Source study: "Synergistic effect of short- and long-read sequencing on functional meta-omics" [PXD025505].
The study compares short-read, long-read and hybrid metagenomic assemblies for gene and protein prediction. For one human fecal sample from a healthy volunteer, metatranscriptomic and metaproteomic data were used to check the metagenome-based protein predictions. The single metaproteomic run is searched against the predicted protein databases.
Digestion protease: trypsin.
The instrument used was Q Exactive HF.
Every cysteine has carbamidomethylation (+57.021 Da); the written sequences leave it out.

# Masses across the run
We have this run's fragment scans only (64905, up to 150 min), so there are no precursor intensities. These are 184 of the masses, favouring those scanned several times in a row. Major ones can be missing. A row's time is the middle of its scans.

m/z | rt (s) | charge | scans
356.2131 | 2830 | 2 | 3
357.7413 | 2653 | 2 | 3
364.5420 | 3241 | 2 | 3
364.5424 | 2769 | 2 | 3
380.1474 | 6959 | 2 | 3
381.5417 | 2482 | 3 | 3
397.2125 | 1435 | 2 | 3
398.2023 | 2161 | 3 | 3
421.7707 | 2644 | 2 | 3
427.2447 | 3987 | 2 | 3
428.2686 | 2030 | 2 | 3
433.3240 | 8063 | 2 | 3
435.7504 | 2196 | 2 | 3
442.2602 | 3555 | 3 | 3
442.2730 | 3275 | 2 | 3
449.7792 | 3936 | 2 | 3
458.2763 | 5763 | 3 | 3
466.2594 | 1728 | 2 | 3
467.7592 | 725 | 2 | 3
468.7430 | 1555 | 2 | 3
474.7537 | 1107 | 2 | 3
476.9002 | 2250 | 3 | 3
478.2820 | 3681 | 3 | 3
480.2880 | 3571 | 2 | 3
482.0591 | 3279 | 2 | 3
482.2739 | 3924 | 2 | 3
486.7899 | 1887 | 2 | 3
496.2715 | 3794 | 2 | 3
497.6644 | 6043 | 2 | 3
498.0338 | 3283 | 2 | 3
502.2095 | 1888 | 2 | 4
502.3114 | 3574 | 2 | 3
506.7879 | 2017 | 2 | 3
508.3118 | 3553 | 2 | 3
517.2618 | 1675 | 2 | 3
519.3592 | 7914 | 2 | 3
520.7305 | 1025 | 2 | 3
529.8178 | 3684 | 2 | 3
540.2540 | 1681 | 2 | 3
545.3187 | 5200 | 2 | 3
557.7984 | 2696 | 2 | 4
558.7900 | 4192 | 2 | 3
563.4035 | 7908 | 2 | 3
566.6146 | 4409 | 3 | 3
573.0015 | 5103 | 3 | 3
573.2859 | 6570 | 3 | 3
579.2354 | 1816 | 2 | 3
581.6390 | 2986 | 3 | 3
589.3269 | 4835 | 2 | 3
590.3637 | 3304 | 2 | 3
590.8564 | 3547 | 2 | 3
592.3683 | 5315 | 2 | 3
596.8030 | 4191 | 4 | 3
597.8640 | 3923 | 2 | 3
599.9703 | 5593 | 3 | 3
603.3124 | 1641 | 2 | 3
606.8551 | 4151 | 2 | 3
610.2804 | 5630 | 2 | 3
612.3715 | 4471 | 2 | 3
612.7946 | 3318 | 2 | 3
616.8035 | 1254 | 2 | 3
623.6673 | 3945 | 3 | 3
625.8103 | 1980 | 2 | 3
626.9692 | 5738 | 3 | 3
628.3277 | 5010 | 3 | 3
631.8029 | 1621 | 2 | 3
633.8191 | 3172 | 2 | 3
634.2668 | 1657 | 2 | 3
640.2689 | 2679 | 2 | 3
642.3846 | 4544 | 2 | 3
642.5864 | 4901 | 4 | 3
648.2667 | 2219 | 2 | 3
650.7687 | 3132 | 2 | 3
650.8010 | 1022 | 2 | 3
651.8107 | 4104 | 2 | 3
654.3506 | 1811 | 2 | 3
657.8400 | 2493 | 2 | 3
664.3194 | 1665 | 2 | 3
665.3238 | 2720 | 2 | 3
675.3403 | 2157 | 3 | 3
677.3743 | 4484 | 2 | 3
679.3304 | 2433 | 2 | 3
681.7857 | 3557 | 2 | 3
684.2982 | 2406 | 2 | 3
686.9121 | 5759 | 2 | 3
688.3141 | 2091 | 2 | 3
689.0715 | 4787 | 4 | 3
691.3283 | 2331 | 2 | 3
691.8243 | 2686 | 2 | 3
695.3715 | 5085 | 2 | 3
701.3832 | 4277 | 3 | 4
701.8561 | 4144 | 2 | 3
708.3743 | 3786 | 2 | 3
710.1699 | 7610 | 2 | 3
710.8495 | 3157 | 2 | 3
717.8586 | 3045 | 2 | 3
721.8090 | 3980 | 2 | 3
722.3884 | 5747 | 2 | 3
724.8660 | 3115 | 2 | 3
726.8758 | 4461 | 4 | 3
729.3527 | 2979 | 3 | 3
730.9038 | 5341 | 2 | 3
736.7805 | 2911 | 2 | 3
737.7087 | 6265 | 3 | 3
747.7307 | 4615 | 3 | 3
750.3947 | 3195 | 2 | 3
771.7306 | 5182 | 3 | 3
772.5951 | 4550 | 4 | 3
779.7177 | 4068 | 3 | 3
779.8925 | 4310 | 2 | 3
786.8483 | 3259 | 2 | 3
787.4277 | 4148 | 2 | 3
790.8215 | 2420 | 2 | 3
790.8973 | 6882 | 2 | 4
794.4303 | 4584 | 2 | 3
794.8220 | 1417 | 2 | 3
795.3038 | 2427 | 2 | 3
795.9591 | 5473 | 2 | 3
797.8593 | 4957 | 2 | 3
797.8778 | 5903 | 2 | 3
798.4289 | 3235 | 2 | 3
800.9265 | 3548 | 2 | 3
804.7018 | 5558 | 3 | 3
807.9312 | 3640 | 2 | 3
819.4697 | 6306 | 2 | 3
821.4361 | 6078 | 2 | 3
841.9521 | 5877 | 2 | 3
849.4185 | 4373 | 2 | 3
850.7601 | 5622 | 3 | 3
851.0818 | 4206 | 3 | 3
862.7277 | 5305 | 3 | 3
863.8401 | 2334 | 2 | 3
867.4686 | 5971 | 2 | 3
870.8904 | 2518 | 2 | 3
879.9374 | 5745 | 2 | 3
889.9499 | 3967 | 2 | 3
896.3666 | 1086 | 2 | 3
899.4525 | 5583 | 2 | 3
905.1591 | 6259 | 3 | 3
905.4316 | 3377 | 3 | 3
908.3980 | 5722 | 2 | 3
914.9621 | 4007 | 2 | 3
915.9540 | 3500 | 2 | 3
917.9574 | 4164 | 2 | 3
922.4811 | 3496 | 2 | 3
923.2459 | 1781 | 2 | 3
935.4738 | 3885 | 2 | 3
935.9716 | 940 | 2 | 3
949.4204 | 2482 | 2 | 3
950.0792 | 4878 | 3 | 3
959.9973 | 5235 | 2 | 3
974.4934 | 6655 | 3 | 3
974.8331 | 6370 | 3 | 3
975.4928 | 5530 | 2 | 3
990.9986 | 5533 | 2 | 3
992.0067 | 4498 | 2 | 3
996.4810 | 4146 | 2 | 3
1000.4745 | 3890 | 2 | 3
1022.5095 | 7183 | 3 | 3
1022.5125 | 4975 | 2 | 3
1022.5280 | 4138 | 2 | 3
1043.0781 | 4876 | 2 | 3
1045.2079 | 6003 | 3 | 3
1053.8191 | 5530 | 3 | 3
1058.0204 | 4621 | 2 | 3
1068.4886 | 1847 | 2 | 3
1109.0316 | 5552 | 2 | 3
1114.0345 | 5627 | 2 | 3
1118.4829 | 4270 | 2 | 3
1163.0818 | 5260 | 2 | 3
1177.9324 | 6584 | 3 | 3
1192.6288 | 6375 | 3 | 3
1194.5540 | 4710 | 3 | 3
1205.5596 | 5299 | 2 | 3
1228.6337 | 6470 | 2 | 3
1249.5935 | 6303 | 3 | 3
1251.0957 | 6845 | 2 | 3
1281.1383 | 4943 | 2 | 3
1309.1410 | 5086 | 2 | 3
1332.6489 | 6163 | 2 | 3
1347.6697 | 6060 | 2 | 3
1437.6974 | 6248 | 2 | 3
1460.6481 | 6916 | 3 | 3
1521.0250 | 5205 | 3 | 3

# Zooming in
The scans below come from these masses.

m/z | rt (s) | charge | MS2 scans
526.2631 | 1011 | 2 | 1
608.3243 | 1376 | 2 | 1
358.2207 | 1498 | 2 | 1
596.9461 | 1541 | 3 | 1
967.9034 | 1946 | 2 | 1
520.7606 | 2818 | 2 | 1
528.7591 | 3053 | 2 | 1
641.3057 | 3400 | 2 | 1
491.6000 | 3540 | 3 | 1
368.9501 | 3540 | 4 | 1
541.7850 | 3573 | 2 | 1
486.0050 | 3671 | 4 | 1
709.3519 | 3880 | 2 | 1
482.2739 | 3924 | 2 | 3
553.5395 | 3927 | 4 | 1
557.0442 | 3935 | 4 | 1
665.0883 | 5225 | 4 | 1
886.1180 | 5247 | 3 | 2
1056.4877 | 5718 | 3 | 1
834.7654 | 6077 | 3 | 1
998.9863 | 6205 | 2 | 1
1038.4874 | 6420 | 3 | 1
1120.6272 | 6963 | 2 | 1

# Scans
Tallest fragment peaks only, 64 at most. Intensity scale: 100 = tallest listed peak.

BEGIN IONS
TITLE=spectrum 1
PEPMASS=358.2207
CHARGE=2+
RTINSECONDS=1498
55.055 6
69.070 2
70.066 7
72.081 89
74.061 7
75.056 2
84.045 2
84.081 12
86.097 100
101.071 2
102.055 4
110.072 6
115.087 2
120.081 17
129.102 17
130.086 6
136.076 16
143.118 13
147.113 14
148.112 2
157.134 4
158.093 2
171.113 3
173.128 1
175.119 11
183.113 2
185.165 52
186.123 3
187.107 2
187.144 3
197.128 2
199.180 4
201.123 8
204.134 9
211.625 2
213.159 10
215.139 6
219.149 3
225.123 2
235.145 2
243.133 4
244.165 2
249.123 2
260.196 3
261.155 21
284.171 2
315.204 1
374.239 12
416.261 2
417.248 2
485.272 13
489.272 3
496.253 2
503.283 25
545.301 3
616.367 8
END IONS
Peak assignments: -
What it could be: unassigned

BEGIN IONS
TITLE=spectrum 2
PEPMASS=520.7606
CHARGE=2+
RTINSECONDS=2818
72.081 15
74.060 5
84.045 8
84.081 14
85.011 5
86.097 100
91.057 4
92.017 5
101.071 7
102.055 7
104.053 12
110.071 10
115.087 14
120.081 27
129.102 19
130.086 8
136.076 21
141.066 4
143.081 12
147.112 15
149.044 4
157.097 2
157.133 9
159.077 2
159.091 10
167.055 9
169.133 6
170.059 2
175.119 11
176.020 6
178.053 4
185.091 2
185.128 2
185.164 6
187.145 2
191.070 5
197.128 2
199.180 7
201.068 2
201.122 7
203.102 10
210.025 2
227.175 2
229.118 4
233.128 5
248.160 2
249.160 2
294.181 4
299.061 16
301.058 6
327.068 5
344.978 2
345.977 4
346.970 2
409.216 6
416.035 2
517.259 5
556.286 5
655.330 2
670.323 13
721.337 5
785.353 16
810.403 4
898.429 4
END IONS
Peak assignments: 86.10 is immonium L/I; 120.08 is immonium F; 136.08 is immonium Y; 785.35 is y6; 115.09 is a2; 670.32 is y5; 143.08 is b2; 175.12 is y1; 157.13 is internal AL-CO; 201.12 is internal LD-CO; 409.22 is y3; 556.29 is y4; 898.43 is y7; 229.12 is internal LD; 185.13 is internal AL
What it could be:
* AALDNFYAR (prob. 99%)

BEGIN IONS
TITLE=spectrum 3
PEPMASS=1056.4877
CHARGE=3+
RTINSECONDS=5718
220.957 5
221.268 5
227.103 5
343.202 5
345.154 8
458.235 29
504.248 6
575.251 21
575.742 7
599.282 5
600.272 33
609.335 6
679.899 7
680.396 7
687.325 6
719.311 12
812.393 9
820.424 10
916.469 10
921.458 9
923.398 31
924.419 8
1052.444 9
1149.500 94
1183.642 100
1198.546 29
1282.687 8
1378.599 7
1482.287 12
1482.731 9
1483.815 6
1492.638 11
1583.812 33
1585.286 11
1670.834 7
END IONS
Peak assignments: 1149.50 is y10; 600.27 is b5; 923.40 is y8; 458.24 is y4; 1198.55 is b10; 575.25 is y10++; 719.31 is y6; 1492.64 is y13; 1052.44 is y9; 599.28 is internal PCELV; 227.10 is internal PE
What it could be:
* YEGHIPCELVFQSIDDLPEGFTCPEGR as its M+2 isotope (prob. 70%)
* YEGHIPCELVFQSIDDLPEGFTCPADR as its M+2 isotope (prob. 20%)
Different peptides fit this precursor.

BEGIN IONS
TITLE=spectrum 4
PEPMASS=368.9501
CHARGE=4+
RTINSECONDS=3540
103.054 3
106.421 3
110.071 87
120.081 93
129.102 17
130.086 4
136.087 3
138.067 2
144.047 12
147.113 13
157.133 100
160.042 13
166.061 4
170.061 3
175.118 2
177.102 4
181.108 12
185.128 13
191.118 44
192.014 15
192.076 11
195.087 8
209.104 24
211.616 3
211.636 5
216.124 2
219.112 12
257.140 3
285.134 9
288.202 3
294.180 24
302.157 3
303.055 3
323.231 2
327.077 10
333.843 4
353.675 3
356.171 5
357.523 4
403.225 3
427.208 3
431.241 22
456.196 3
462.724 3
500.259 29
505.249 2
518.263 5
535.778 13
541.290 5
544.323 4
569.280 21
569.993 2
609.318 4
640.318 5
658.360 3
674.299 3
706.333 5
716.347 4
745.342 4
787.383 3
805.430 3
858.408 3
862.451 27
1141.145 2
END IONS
Peak assignments: 157.13 is a2; 120.08 is immonium F; 110.07 is immonium H; 191.12 is internal AF-CO; 500.26 is y8++; 862.45 is y7; 294.18 is y2; 209.10 is internal AH; 431.24 is y3; 129.10 is y1-H2O; 535.78 is y9++; 185.13 is b2; 147.11 is y1; 181.11 is internal AH-CO; 219.11 is internal AF; 285.13 is internal HF; 195.09 is internal HG; 356.17 is internal FAH; 357.52 is y9+++; 130.09 is y1-NH3; 333.84 is y8+++; 609.32 is y10++; 544.32 is y4; 456.20 is internal HGFN; 257.14 is internal HF-CO; 658.36 is y5; 427.21 is internal AFAH; 805.43 is y6; 403.23 is y6++; 216.12 is y3++
What it could be:
* ALAFAHGFNIHFK (prob. 99%)

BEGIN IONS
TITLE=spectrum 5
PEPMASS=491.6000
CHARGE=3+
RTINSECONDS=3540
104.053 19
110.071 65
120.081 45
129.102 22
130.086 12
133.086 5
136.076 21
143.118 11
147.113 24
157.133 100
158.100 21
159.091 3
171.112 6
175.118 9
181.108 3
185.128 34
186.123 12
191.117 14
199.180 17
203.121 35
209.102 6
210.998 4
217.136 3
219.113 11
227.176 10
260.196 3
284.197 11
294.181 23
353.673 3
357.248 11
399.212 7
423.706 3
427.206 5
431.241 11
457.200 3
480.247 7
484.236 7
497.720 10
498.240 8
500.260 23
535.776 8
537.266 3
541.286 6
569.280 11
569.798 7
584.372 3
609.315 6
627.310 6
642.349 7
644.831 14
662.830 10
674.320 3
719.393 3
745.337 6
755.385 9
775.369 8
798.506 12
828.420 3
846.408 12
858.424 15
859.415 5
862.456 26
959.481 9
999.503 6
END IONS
The same neutral mass as scan 4, in a different charge state and at about the same time. Shared peaks include that scan's b2, y1, y2, y3, y7, y8++, y9++ and y10++.
Peak assignments: 157.13 is a2; 110.07 is immonium H; 120.08 is immonium F; 185.13 is b2; 862.46 is y7; 147.11 is y1; 294.18 is y2; 500.26 is y8++; 129.10 is y1-H2O; 191.12 is internal AF-CO; 644.83 is y11++; 130.09 is y1-NH3; 431.24 is y3; 219.11 is internal AF; 535.78 is y9++; 399.21 is b8-H2O++; 209.10 is internal AH; 609.32 is y10++; 427.21 is internal AFAH; 181.11 is internal AH-CO
What it could be:
* ALAFAHGFNIHFK (prob. 99%)

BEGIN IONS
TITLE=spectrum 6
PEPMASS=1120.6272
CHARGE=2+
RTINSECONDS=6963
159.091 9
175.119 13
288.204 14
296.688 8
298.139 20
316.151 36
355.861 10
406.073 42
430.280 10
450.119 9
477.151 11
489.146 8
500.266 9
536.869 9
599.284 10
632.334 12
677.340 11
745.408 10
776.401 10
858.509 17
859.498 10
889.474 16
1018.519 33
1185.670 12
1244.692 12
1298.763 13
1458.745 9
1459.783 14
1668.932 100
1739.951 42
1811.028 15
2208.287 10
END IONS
Peak assignments: 1668.93 is y15; 1739.95 is y16; 316.15 is b3; 298.14 is b3-H2O; 858.51 is y8; 1811.03 is y17; 1298.76 is y12; 175.12 is y1; 1185.67 is y11; 632.33 is y6; 745.41 is y7; 599.28 is internal PLCLD; 430.28 is y4; 500.27 is b5
What it could be:
* DSILAAPLCLDLVLLSDLAAR as its M+1 isotope (prob. 99%)

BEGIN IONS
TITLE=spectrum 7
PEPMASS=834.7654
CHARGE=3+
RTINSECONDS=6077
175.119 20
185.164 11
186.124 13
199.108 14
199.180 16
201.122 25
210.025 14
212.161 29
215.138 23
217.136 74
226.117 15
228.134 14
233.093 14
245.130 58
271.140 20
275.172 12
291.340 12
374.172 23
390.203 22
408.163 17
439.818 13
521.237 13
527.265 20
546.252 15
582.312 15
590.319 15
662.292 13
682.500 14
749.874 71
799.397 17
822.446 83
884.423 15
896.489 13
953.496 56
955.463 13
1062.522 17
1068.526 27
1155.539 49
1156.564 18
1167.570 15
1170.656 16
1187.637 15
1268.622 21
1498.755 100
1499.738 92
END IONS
Peak assignments: 1498.76 is y13; 822.45 is y7; 217.14 is a2; 749.87 is y13++; 245.13 is b2; 953.50 is y8; 1155.54 is y10; 1068.53 is y9; 374.17 is b3; 390.20 is y3; 271.14 is internal GNV; 527.27 is y4; 175.12 is y1; 799.40 is y14++; 546.25 is internal PFVSD; 521.24 is b4
What it could be:
* LMEFLGNVVPFVSDMPVVHNTR as its M+1 isotope (prob. 95%)

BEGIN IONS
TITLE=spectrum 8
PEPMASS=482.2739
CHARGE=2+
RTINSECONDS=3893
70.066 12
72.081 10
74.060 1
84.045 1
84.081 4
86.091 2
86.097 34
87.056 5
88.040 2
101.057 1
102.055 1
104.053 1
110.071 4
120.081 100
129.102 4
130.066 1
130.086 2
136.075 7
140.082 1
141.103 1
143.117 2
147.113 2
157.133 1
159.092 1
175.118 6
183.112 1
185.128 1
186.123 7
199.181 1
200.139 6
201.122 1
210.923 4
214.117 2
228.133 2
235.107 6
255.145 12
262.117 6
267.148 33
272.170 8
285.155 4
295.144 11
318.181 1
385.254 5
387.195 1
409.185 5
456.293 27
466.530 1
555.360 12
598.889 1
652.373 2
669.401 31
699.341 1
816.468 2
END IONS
Peak assignments: 120.08 is immonium F; 86.10 is immonium L/I; 267.15 is a2; 669.40 is y6; 456.29 is y4; 70.07 is immonium P; 255.15 is y2-NH3; 555.36 is y5; 295.14 is b2; 72.08 is immonium V; 272.17 is y2; 186.12 is internal NV-CO; 262.12 is internal FN; 175.12 is y1; 385.25 is y3; 409.19 is b3; 87.06 is immonium N; 285.16 is internal NVA; 652.37 is y6-NH3; 816.47 is y7; 214.12 is internal NV; 157.13 is internal AL-CO; 185.13 is internal AL
What it could be:
* FFNVALPR (prob. 99%)

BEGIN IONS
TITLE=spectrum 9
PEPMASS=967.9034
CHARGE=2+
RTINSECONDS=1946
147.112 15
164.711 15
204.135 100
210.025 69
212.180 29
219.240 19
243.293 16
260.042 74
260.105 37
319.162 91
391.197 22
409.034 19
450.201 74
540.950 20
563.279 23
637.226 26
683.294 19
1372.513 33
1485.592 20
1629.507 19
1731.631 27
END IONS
Peak assignments: 204.14 is y2; 319.16 is y3; 450.20 is y4; 1372.51 is b13; 637.23 is b12++; 563.28 is y5; 1485.59 is b14; 147.11 is y1
What it could be:
* IGCGEGHCGACNVIMN(+0.98)GK (prob. 90%)

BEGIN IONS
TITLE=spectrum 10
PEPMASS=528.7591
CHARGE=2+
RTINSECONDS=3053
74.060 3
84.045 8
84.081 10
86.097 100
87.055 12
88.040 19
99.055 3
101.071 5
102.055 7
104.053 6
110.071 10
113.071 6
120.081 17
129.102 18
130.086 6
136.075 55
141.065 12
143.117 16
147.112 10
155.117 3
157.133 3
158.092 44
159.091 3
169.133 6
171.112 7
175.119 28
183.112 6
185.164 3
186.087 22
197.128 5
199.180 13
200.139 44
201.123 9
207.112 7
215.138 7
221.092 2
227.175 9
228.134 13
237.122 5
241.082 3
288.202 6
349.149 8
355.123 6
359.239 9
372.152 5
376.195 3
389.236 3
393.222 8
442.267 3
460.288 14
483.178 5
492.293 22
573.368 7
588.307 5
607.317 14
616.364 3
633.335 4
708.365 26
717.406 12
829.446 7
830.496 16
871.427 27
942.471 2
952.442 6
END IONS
Peak assignments: 136.08 is immonium Y; 158.09 is a2; 175.12 is y1; 871.43 is y7; 708.37 is y6; 186.09 is b2; 492.29 is y4; 88.04 is immonium D; 120.08 is immonium F; 607.32 is y5; 87.06 is a1; 349.15 is b3; 393.22 is y3; 74.06 is immonium T; 376.20 is y3-NH3; 942.47 is y8
What it could be:
* NAYTDVFAR (prob. 99%)
Probable co-eluting peptide: NIITGAVLEK (2+, m/z 529.32): 147.11 is y1; 228.13 is b2; 389.24 is y3; 442.27 is b4; 616.36 is y6; 830.50 is y8

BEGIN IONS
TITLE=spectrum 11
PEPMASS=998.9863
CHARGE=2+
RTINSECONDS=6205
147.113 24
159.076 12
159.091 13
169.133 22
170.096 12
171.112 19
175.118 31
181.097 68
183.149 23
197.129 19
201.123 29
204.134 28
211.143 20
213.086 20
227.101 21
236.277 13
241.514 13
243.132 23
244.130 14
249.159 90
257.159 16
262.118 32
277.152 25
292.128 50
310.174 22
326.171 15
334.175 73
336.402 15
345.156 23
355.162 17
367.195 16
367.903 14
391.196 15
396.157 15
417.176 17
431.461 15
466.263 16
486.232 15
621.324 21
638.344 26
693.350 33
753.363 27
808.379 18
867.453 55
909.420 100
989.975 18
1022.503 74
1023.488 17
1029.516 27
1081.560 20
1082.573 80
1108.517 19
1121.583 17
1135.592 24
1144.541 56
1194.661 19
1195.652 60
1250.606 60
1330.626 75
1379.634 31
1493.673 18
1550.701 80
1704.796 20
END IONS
Peak assignments: 1330.63 is y10; 1144.54 is y9; 292.13 is b2; 1029.52 is y8; 753.36 is y6; 638.34 is y5; 147.11 is y1; 310.17 is y2; 621.32 is y5-NH3; 1704.80 is y14; 989.98 is precursor-NH3++; 159.09 is immonium W
What it could be:
* YQGGFIWDYIDQSIYK as its M+1 isotope (prob. 99%)

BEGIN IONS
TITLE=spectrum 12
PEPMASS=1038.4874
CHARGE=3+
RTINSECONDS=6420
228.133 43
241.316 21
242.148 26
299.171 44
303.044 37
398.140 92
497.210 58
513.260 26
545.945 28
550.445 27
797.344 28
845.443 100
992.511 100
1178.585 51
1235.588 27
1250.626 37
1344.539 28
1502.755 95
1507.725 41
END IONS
Peak assignments: -
What it could be: no confident match

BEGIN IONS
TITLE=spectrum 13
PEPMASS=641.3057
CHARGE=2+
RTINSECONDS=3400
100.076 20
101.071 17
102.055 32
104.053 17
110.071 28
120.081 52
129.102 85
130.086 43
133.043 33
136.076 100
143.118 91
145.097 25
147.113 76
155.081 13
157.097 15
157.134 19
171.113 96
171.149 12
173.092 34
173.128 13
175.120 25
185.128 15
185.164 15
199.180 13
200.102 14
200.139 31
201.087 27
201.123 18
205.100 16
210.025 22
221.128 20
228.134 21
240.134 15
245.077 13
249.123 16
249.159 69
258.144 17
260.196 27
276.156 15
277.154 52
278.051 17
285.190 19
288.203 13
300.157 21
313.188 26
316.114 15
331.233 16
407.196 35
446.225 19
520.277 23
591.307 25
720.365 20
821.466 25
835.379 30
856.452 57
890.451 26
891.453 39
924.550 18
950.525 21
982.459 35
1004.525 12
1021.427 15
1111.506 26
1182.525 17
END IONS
Peak assignments: -
What it could be: unidentified

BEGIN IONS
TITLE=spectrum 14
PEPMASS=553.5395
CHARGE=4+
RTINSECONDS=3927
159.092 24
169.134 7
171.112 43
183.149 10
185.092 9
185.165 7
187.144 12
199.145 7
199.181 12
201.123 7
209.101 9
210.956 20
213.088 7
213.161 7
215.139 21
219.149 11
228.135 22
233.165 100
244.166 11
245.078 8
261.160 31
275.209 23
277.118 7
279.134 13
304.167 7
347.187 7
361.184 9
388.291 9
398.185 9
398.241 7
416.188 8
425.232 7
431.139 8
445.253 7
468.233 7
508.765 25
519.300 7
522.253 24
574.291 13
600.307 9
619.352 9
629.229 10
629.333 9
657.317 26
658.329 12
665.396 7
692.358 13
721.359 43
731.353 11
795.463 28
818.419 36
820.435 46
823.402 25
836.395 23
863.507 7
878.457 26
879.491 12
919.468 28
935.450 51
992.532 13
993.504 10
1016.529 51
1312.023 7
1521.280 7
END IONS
Peak assignments: 233.17 is a2; 1016.53 is y9; 820.44 is b7; 818.42 is y7; 261.16 is b2; 919.47 is y8; 508.77 is y9++; 275.21 is y2; 388.29 is y3; 431.14 is internal DEAD; 445.25 is internal PPLH
What it could be:
* FLDPPLHEFVPTDEADIKK (prob. 90%)

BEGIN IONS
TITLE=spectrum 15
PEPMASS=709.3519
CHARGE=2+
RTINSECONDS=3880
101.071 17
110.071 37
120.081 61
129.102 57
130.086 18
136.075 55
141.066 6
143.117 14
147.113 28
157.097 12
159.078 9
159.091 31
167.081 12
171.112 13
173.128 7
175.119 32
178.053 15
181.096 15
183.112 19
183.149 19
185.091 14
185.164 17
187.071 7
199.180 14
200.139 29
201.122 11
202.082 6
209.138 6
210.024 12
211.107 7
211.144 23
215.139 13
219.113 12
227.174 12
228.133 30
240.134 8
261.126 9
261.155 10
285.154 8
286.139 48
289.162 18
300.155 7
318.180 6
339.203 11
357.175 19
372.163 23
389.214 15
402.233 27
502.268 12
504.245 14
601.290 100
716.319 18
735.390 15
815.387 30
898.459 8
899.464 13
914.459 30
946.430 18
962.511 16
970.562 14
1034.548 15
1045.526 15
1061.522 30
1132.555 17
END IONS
Peak assignments: 601.29 is y5; 120.08 is immonium F; 286.14 is b3; 175.12 is y1; 1061.52 is y9; 914.46 is b9; 815.39 is y7; 357.18 is b4; 716.32 is y6; 1132.56 is y10; 389.21 is y3; 504.25 is b5; 159.08 is a2; 187.07 is b2; 318.18 is internal VAF
What it could be:
* ADVAFVVDPDVDR (prob. 99%)

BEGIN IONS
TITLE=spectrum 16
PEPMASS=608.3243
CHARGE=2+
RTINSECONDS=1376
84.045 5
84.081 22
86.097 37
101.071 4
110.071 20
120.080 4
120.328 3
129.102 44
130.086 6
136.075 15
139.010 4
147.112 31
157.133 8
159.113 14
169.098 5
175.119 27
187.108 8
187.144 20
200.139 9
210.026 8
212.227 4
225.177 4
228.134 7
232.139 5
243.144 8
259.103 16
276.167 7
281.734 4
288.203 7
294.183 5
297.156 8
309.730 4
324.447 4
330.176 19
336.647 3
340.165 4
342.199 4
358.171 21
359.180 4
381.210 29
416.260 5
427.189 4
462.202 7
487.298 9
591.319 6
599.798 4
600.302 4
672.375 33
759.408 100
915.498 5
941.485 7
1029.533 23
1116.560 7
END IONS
Peak assignments: 759.41 is y8; 86.10 is immonium L/I; 672.38 is y7; 175.12 is y1; 1029.53 is y12; 358.17 is b5; 330.18 is a5; 259.10 is internal SGGG; 159.11 is a2; 487.30 is y5; 187.11 is b2; 288.20 is y2; 1116.56 is y13; 84.05 is immonium Q-NH3; 915.50 is y10; 416.26 is y4; 169.10 is b2-H2O; 340.17 is b5-H2O; 101.07 is immonium Q
What it could be:
* VSGGGVSGQAGAIR (prob. 99%)

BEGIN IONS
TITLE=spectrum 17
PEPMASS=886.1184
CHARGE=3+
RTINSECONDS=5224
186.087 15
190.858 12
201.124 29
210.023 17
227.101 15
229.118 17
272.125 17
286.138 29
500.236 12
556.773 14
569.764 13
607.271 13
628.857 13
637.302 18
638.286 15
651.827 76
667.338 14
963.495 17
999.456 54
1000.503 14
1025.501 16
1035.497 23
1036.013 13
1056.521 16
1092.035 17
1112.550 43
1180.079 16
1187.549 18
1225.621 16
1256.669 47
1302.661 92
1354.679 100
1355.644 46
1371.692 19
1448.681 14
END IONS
Peak assignments: 1354.68 is b12; 1302.66 is y11; 651.83 is y11++; 999.46 is b9; 1112.55 is b10; 201.12 is internal DL-CO; 963.50 is y8; 229.12 is internal DL; 1225.62 is b11; 227.10 is internal EP; 186.09 is b2; 556.77 is b10++; 607.27 is y5; 500.24 is b9++
What it could be:
* NAITCRPADLLEPELDKIEAEMK (prob. 90%)

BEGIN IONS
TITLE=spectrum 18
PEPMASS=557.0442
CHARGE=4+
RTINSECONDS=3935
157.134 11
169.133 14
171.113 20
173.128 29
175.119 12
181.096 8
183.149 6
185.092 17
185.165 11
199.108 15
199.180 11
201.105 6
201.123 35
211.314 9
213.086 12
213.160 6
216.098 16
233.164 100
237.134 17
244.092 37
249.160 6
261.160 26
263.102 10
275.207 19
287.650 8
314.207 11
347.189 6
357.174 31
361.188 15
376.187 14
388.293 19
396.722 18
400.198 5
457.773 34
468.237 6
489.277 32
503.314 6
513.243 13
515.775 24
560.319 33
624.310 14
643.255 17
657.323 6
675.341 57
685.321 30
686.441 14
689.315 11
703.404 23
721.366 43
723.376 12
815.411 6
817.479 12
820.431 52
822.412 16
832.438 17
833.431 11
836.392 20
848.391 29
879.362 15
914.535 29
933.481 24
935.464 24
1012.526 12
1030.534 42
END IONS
Peak assignments: -
What it could be: none found

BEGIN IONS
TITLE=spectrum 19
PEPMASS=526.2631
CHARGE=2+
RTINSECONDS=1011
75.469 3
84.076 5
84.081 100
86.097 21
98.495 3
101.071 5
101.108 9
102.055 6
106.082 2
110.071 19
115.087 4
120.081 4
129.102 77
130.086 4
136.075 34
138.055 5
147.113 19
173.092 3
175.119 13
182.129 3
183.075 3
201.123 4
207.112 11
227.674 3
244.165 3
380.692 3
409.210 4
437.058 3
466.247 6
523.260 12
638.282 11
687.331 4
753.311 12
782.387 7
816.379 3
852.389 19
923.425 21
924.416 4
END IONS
Peak assignments: 84.08 is immonium K-NH3; 923.43 is y8; 852.39 is y7; 175.12 is y1; 753.31 is y6; 523.26 is y4; 638.28 is y5; 101.11 is a1; 120.08 is immonium F; 182.13 is b2-H2O
What it could be:
* KAVDDNFSR (prob. 99%)

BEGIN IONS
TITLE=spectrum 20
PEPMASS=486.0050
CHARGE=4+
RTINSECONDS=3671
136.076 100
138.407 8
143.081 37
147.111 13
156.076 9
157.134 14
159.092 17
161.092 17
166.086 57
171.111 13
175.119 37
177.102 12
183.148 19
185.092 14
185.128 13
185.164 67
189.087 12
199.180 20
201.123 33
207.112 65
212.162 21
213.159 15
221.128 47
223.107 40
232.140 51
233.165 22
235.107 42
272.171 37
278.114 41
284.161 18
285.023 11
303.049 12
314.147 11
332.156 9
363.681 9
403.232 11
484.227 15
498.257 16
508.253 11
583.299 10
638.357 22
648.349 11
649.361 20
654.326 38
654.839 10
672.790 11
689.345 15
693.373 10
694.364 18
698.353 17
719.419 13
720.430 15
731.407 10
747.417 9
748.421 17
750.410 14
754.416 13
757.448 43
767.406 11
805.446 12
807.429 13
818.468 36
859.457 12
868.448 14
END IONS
Peak assignments: 232.14 is y2; 654.33 is y6; 175.12 is y1; 284.16 is b3-H2O; 161.09 is a2; 698.35 is y13++; 498.26 is y14+++; 484.23 is y4; 689.35 is y13-H2O++; 868.45 is y8; 189.09 is b2; 767.41 is y7; 583.30 is y5; 654.84 is y12++
What it could be:
* STIFPSFVGHTIAVHDGR (prob. 99%)

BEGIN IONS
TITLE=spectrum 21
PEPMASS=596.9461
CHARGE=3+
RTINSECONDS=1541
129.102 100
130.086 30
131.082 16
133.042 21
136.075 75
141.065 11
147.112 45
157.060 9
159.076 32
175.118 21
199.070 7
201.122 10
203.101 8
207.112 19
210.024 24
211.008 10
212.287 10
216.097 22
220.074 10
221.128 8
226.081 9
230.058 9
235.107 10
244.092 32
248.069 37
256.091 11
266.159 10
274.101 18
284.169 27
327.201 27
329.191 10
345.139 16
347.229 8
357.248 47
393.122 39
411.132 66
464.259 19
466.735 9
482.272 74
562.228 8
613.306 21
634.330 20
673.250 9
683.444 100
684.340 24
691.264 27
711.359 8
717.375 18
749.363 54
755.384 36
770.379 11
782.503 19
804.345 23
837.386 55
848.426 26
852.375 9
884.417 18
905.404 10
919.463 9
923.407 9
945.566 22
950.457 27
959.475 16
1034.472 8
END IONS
Peak assignments: 129.10 is y1-H2O; 482.27 is y4; 147.11 is y1; 755.38 is y7; 159.08 is b2; 130.09 is y1-NH3; 691.26 is b6; 284.17 is y2; 684.34 is y6; 804.35 is b7; 613.31 is y5; 133.04 is immonium C(cam); 464.26 is y4-H2O; 884.42 is y8; 131.08 is a2; 141.07 is b2-H2O; 266.16 is y2-H2O; 905.40 is b8; 673.25 is b6-H2O; 562.23 is b5
What it could be:
* TGCDKEITEAAMPTHK (prob. 99%)
Probable co-eluting peptide: CSYVPTKPIK (2+, m/z 596.82): 248.07 is b2; 357.25 is y3; 411.13 is b3; 683.44 is y6; 782.50 is y7; 945.57 is y8

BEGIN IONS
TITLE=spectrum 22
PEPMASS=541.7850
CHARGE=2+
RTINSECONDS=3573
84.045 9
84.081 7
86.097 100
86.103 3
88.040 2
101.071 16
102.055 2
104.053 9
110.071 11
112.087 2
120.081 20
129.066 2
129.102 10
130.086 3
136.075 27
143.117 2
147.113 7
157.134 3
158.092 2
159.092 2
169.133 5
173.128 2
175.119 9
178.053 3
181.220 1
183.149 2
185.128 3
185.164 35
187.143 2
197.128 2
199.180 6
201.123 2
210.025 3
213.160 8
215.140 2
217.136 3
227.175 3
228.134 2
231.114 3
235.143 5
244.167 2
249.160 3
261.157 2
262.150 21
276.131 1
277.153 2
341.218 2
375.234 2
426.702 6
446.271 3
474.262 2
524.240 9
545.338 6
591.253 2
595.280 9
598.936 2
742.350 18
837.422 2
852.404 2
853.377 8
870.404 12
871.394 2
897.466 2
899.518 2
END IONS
Peak assignments: 86.10 is immonium L/I; 185.16 is a2; 262.15 is y2; 120.08 is immonium F; 742.35 is y6; 101.07 is immonium Q; 870.40 is y7; 524.24 is y4; 175.12 is y1; 84.05 is immonium Q-NH3; 595.28 is y5; 213.16 is b2; 853.38 is y7-NH3; 426.70 is y7-H2O++; 341.22 is b3; 852.40 is y7-H2O; 158.09 is y1-NH3; 112.09 is immonium R-NH3; 88.04 is immonium D; 276.13 is internal QF
What it could be:
* VIQFAFDSR (prob. 95%)

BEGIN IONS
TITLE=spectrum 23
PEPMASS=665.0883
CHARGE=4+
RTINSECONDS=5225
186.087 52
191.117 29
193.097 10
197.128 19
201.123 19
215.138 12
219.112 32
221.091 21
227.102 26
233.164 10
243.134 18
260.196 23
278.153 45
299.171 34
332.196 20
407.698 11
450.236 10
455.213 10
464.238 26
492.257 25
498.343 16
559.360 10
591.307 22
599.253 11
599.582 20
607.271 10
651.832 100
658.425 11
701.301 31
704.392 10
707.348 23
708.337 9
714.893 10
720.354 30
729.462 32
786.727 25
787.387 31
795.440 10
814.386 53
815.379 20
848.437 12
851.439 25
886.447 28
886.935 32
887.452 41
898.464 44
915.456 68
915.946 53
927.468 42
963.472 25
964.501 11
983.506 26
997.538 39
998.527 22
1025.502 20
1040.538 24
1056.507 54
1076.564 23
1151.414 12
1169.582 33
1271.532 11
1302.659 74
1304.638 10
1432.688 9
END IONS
Peak assignments: 651.83 is y11++; 1302.66 is y11; 186.09 is b2; 278.15 is y2; 299.17 is b3; 720.35 is y6; 963.47 is y8; 786.73 is y20+++; 1040.54 is y18-NH3++; 707.35 is y12-H2O++; 1076.56 is y9; 455.21 is internal PELD; 607.27 is y5
What it could be:
* NAITCRPADLLEPELDKIEAEMK as its M+1 isotope (prob. 90%)

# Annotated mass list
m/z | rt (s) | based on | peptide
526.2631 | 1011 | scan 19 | KAVDDNFSR
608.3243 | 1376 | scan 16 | VSGGGVSGQAGAIR
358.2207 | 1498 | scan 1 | unknown
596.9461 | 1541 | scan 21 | TGCDKEITEAAMPTHK
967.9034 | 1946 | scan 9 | IGCGEGHCGACNVIMN(+0.98)GK
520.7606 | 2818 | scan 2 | AALDNFYAR
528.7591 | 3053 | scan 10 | NAYTDVFAR
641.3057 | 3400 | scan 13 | unknown
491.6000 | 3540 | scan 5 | ALAFAHGFNIHFK
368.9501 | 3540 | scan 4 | ALAFAHGFNIHFK
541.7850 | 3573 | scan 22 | VIQFAFDSR
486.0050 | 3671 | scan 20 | STIFPSFVGHTIAVHDGR
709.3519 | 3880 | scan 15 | ADVAFVVDPDVDR
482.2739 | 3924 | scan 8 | FFNVALPR
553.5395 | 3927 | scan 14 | FLDPPLHEFVPTDEADIKK
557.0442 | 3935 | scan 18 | unknown
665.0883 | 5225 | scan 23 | NAITCRPADLLEPELDKIEAEMK as its M+1 isotope
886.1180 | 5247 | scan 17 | NAITCRPADLLEPELDKIEAEMK
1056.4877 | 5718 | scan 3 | YEGHIPCELVFQSIDDLPEGFTCPEGR as its M+2 isotope (uncertain)
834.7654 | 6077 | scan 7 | LMEFLGNVVPFVSDMPVVHNTR as its M+1 isotope
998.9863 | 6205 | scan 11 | YQGGFIWDYIDQSIYK as its M+1 isotope
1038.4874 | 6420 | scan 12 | unknown
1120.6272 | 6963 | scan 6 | DSILAAPLCLDLVLLSDLAAR as its M+1 isotope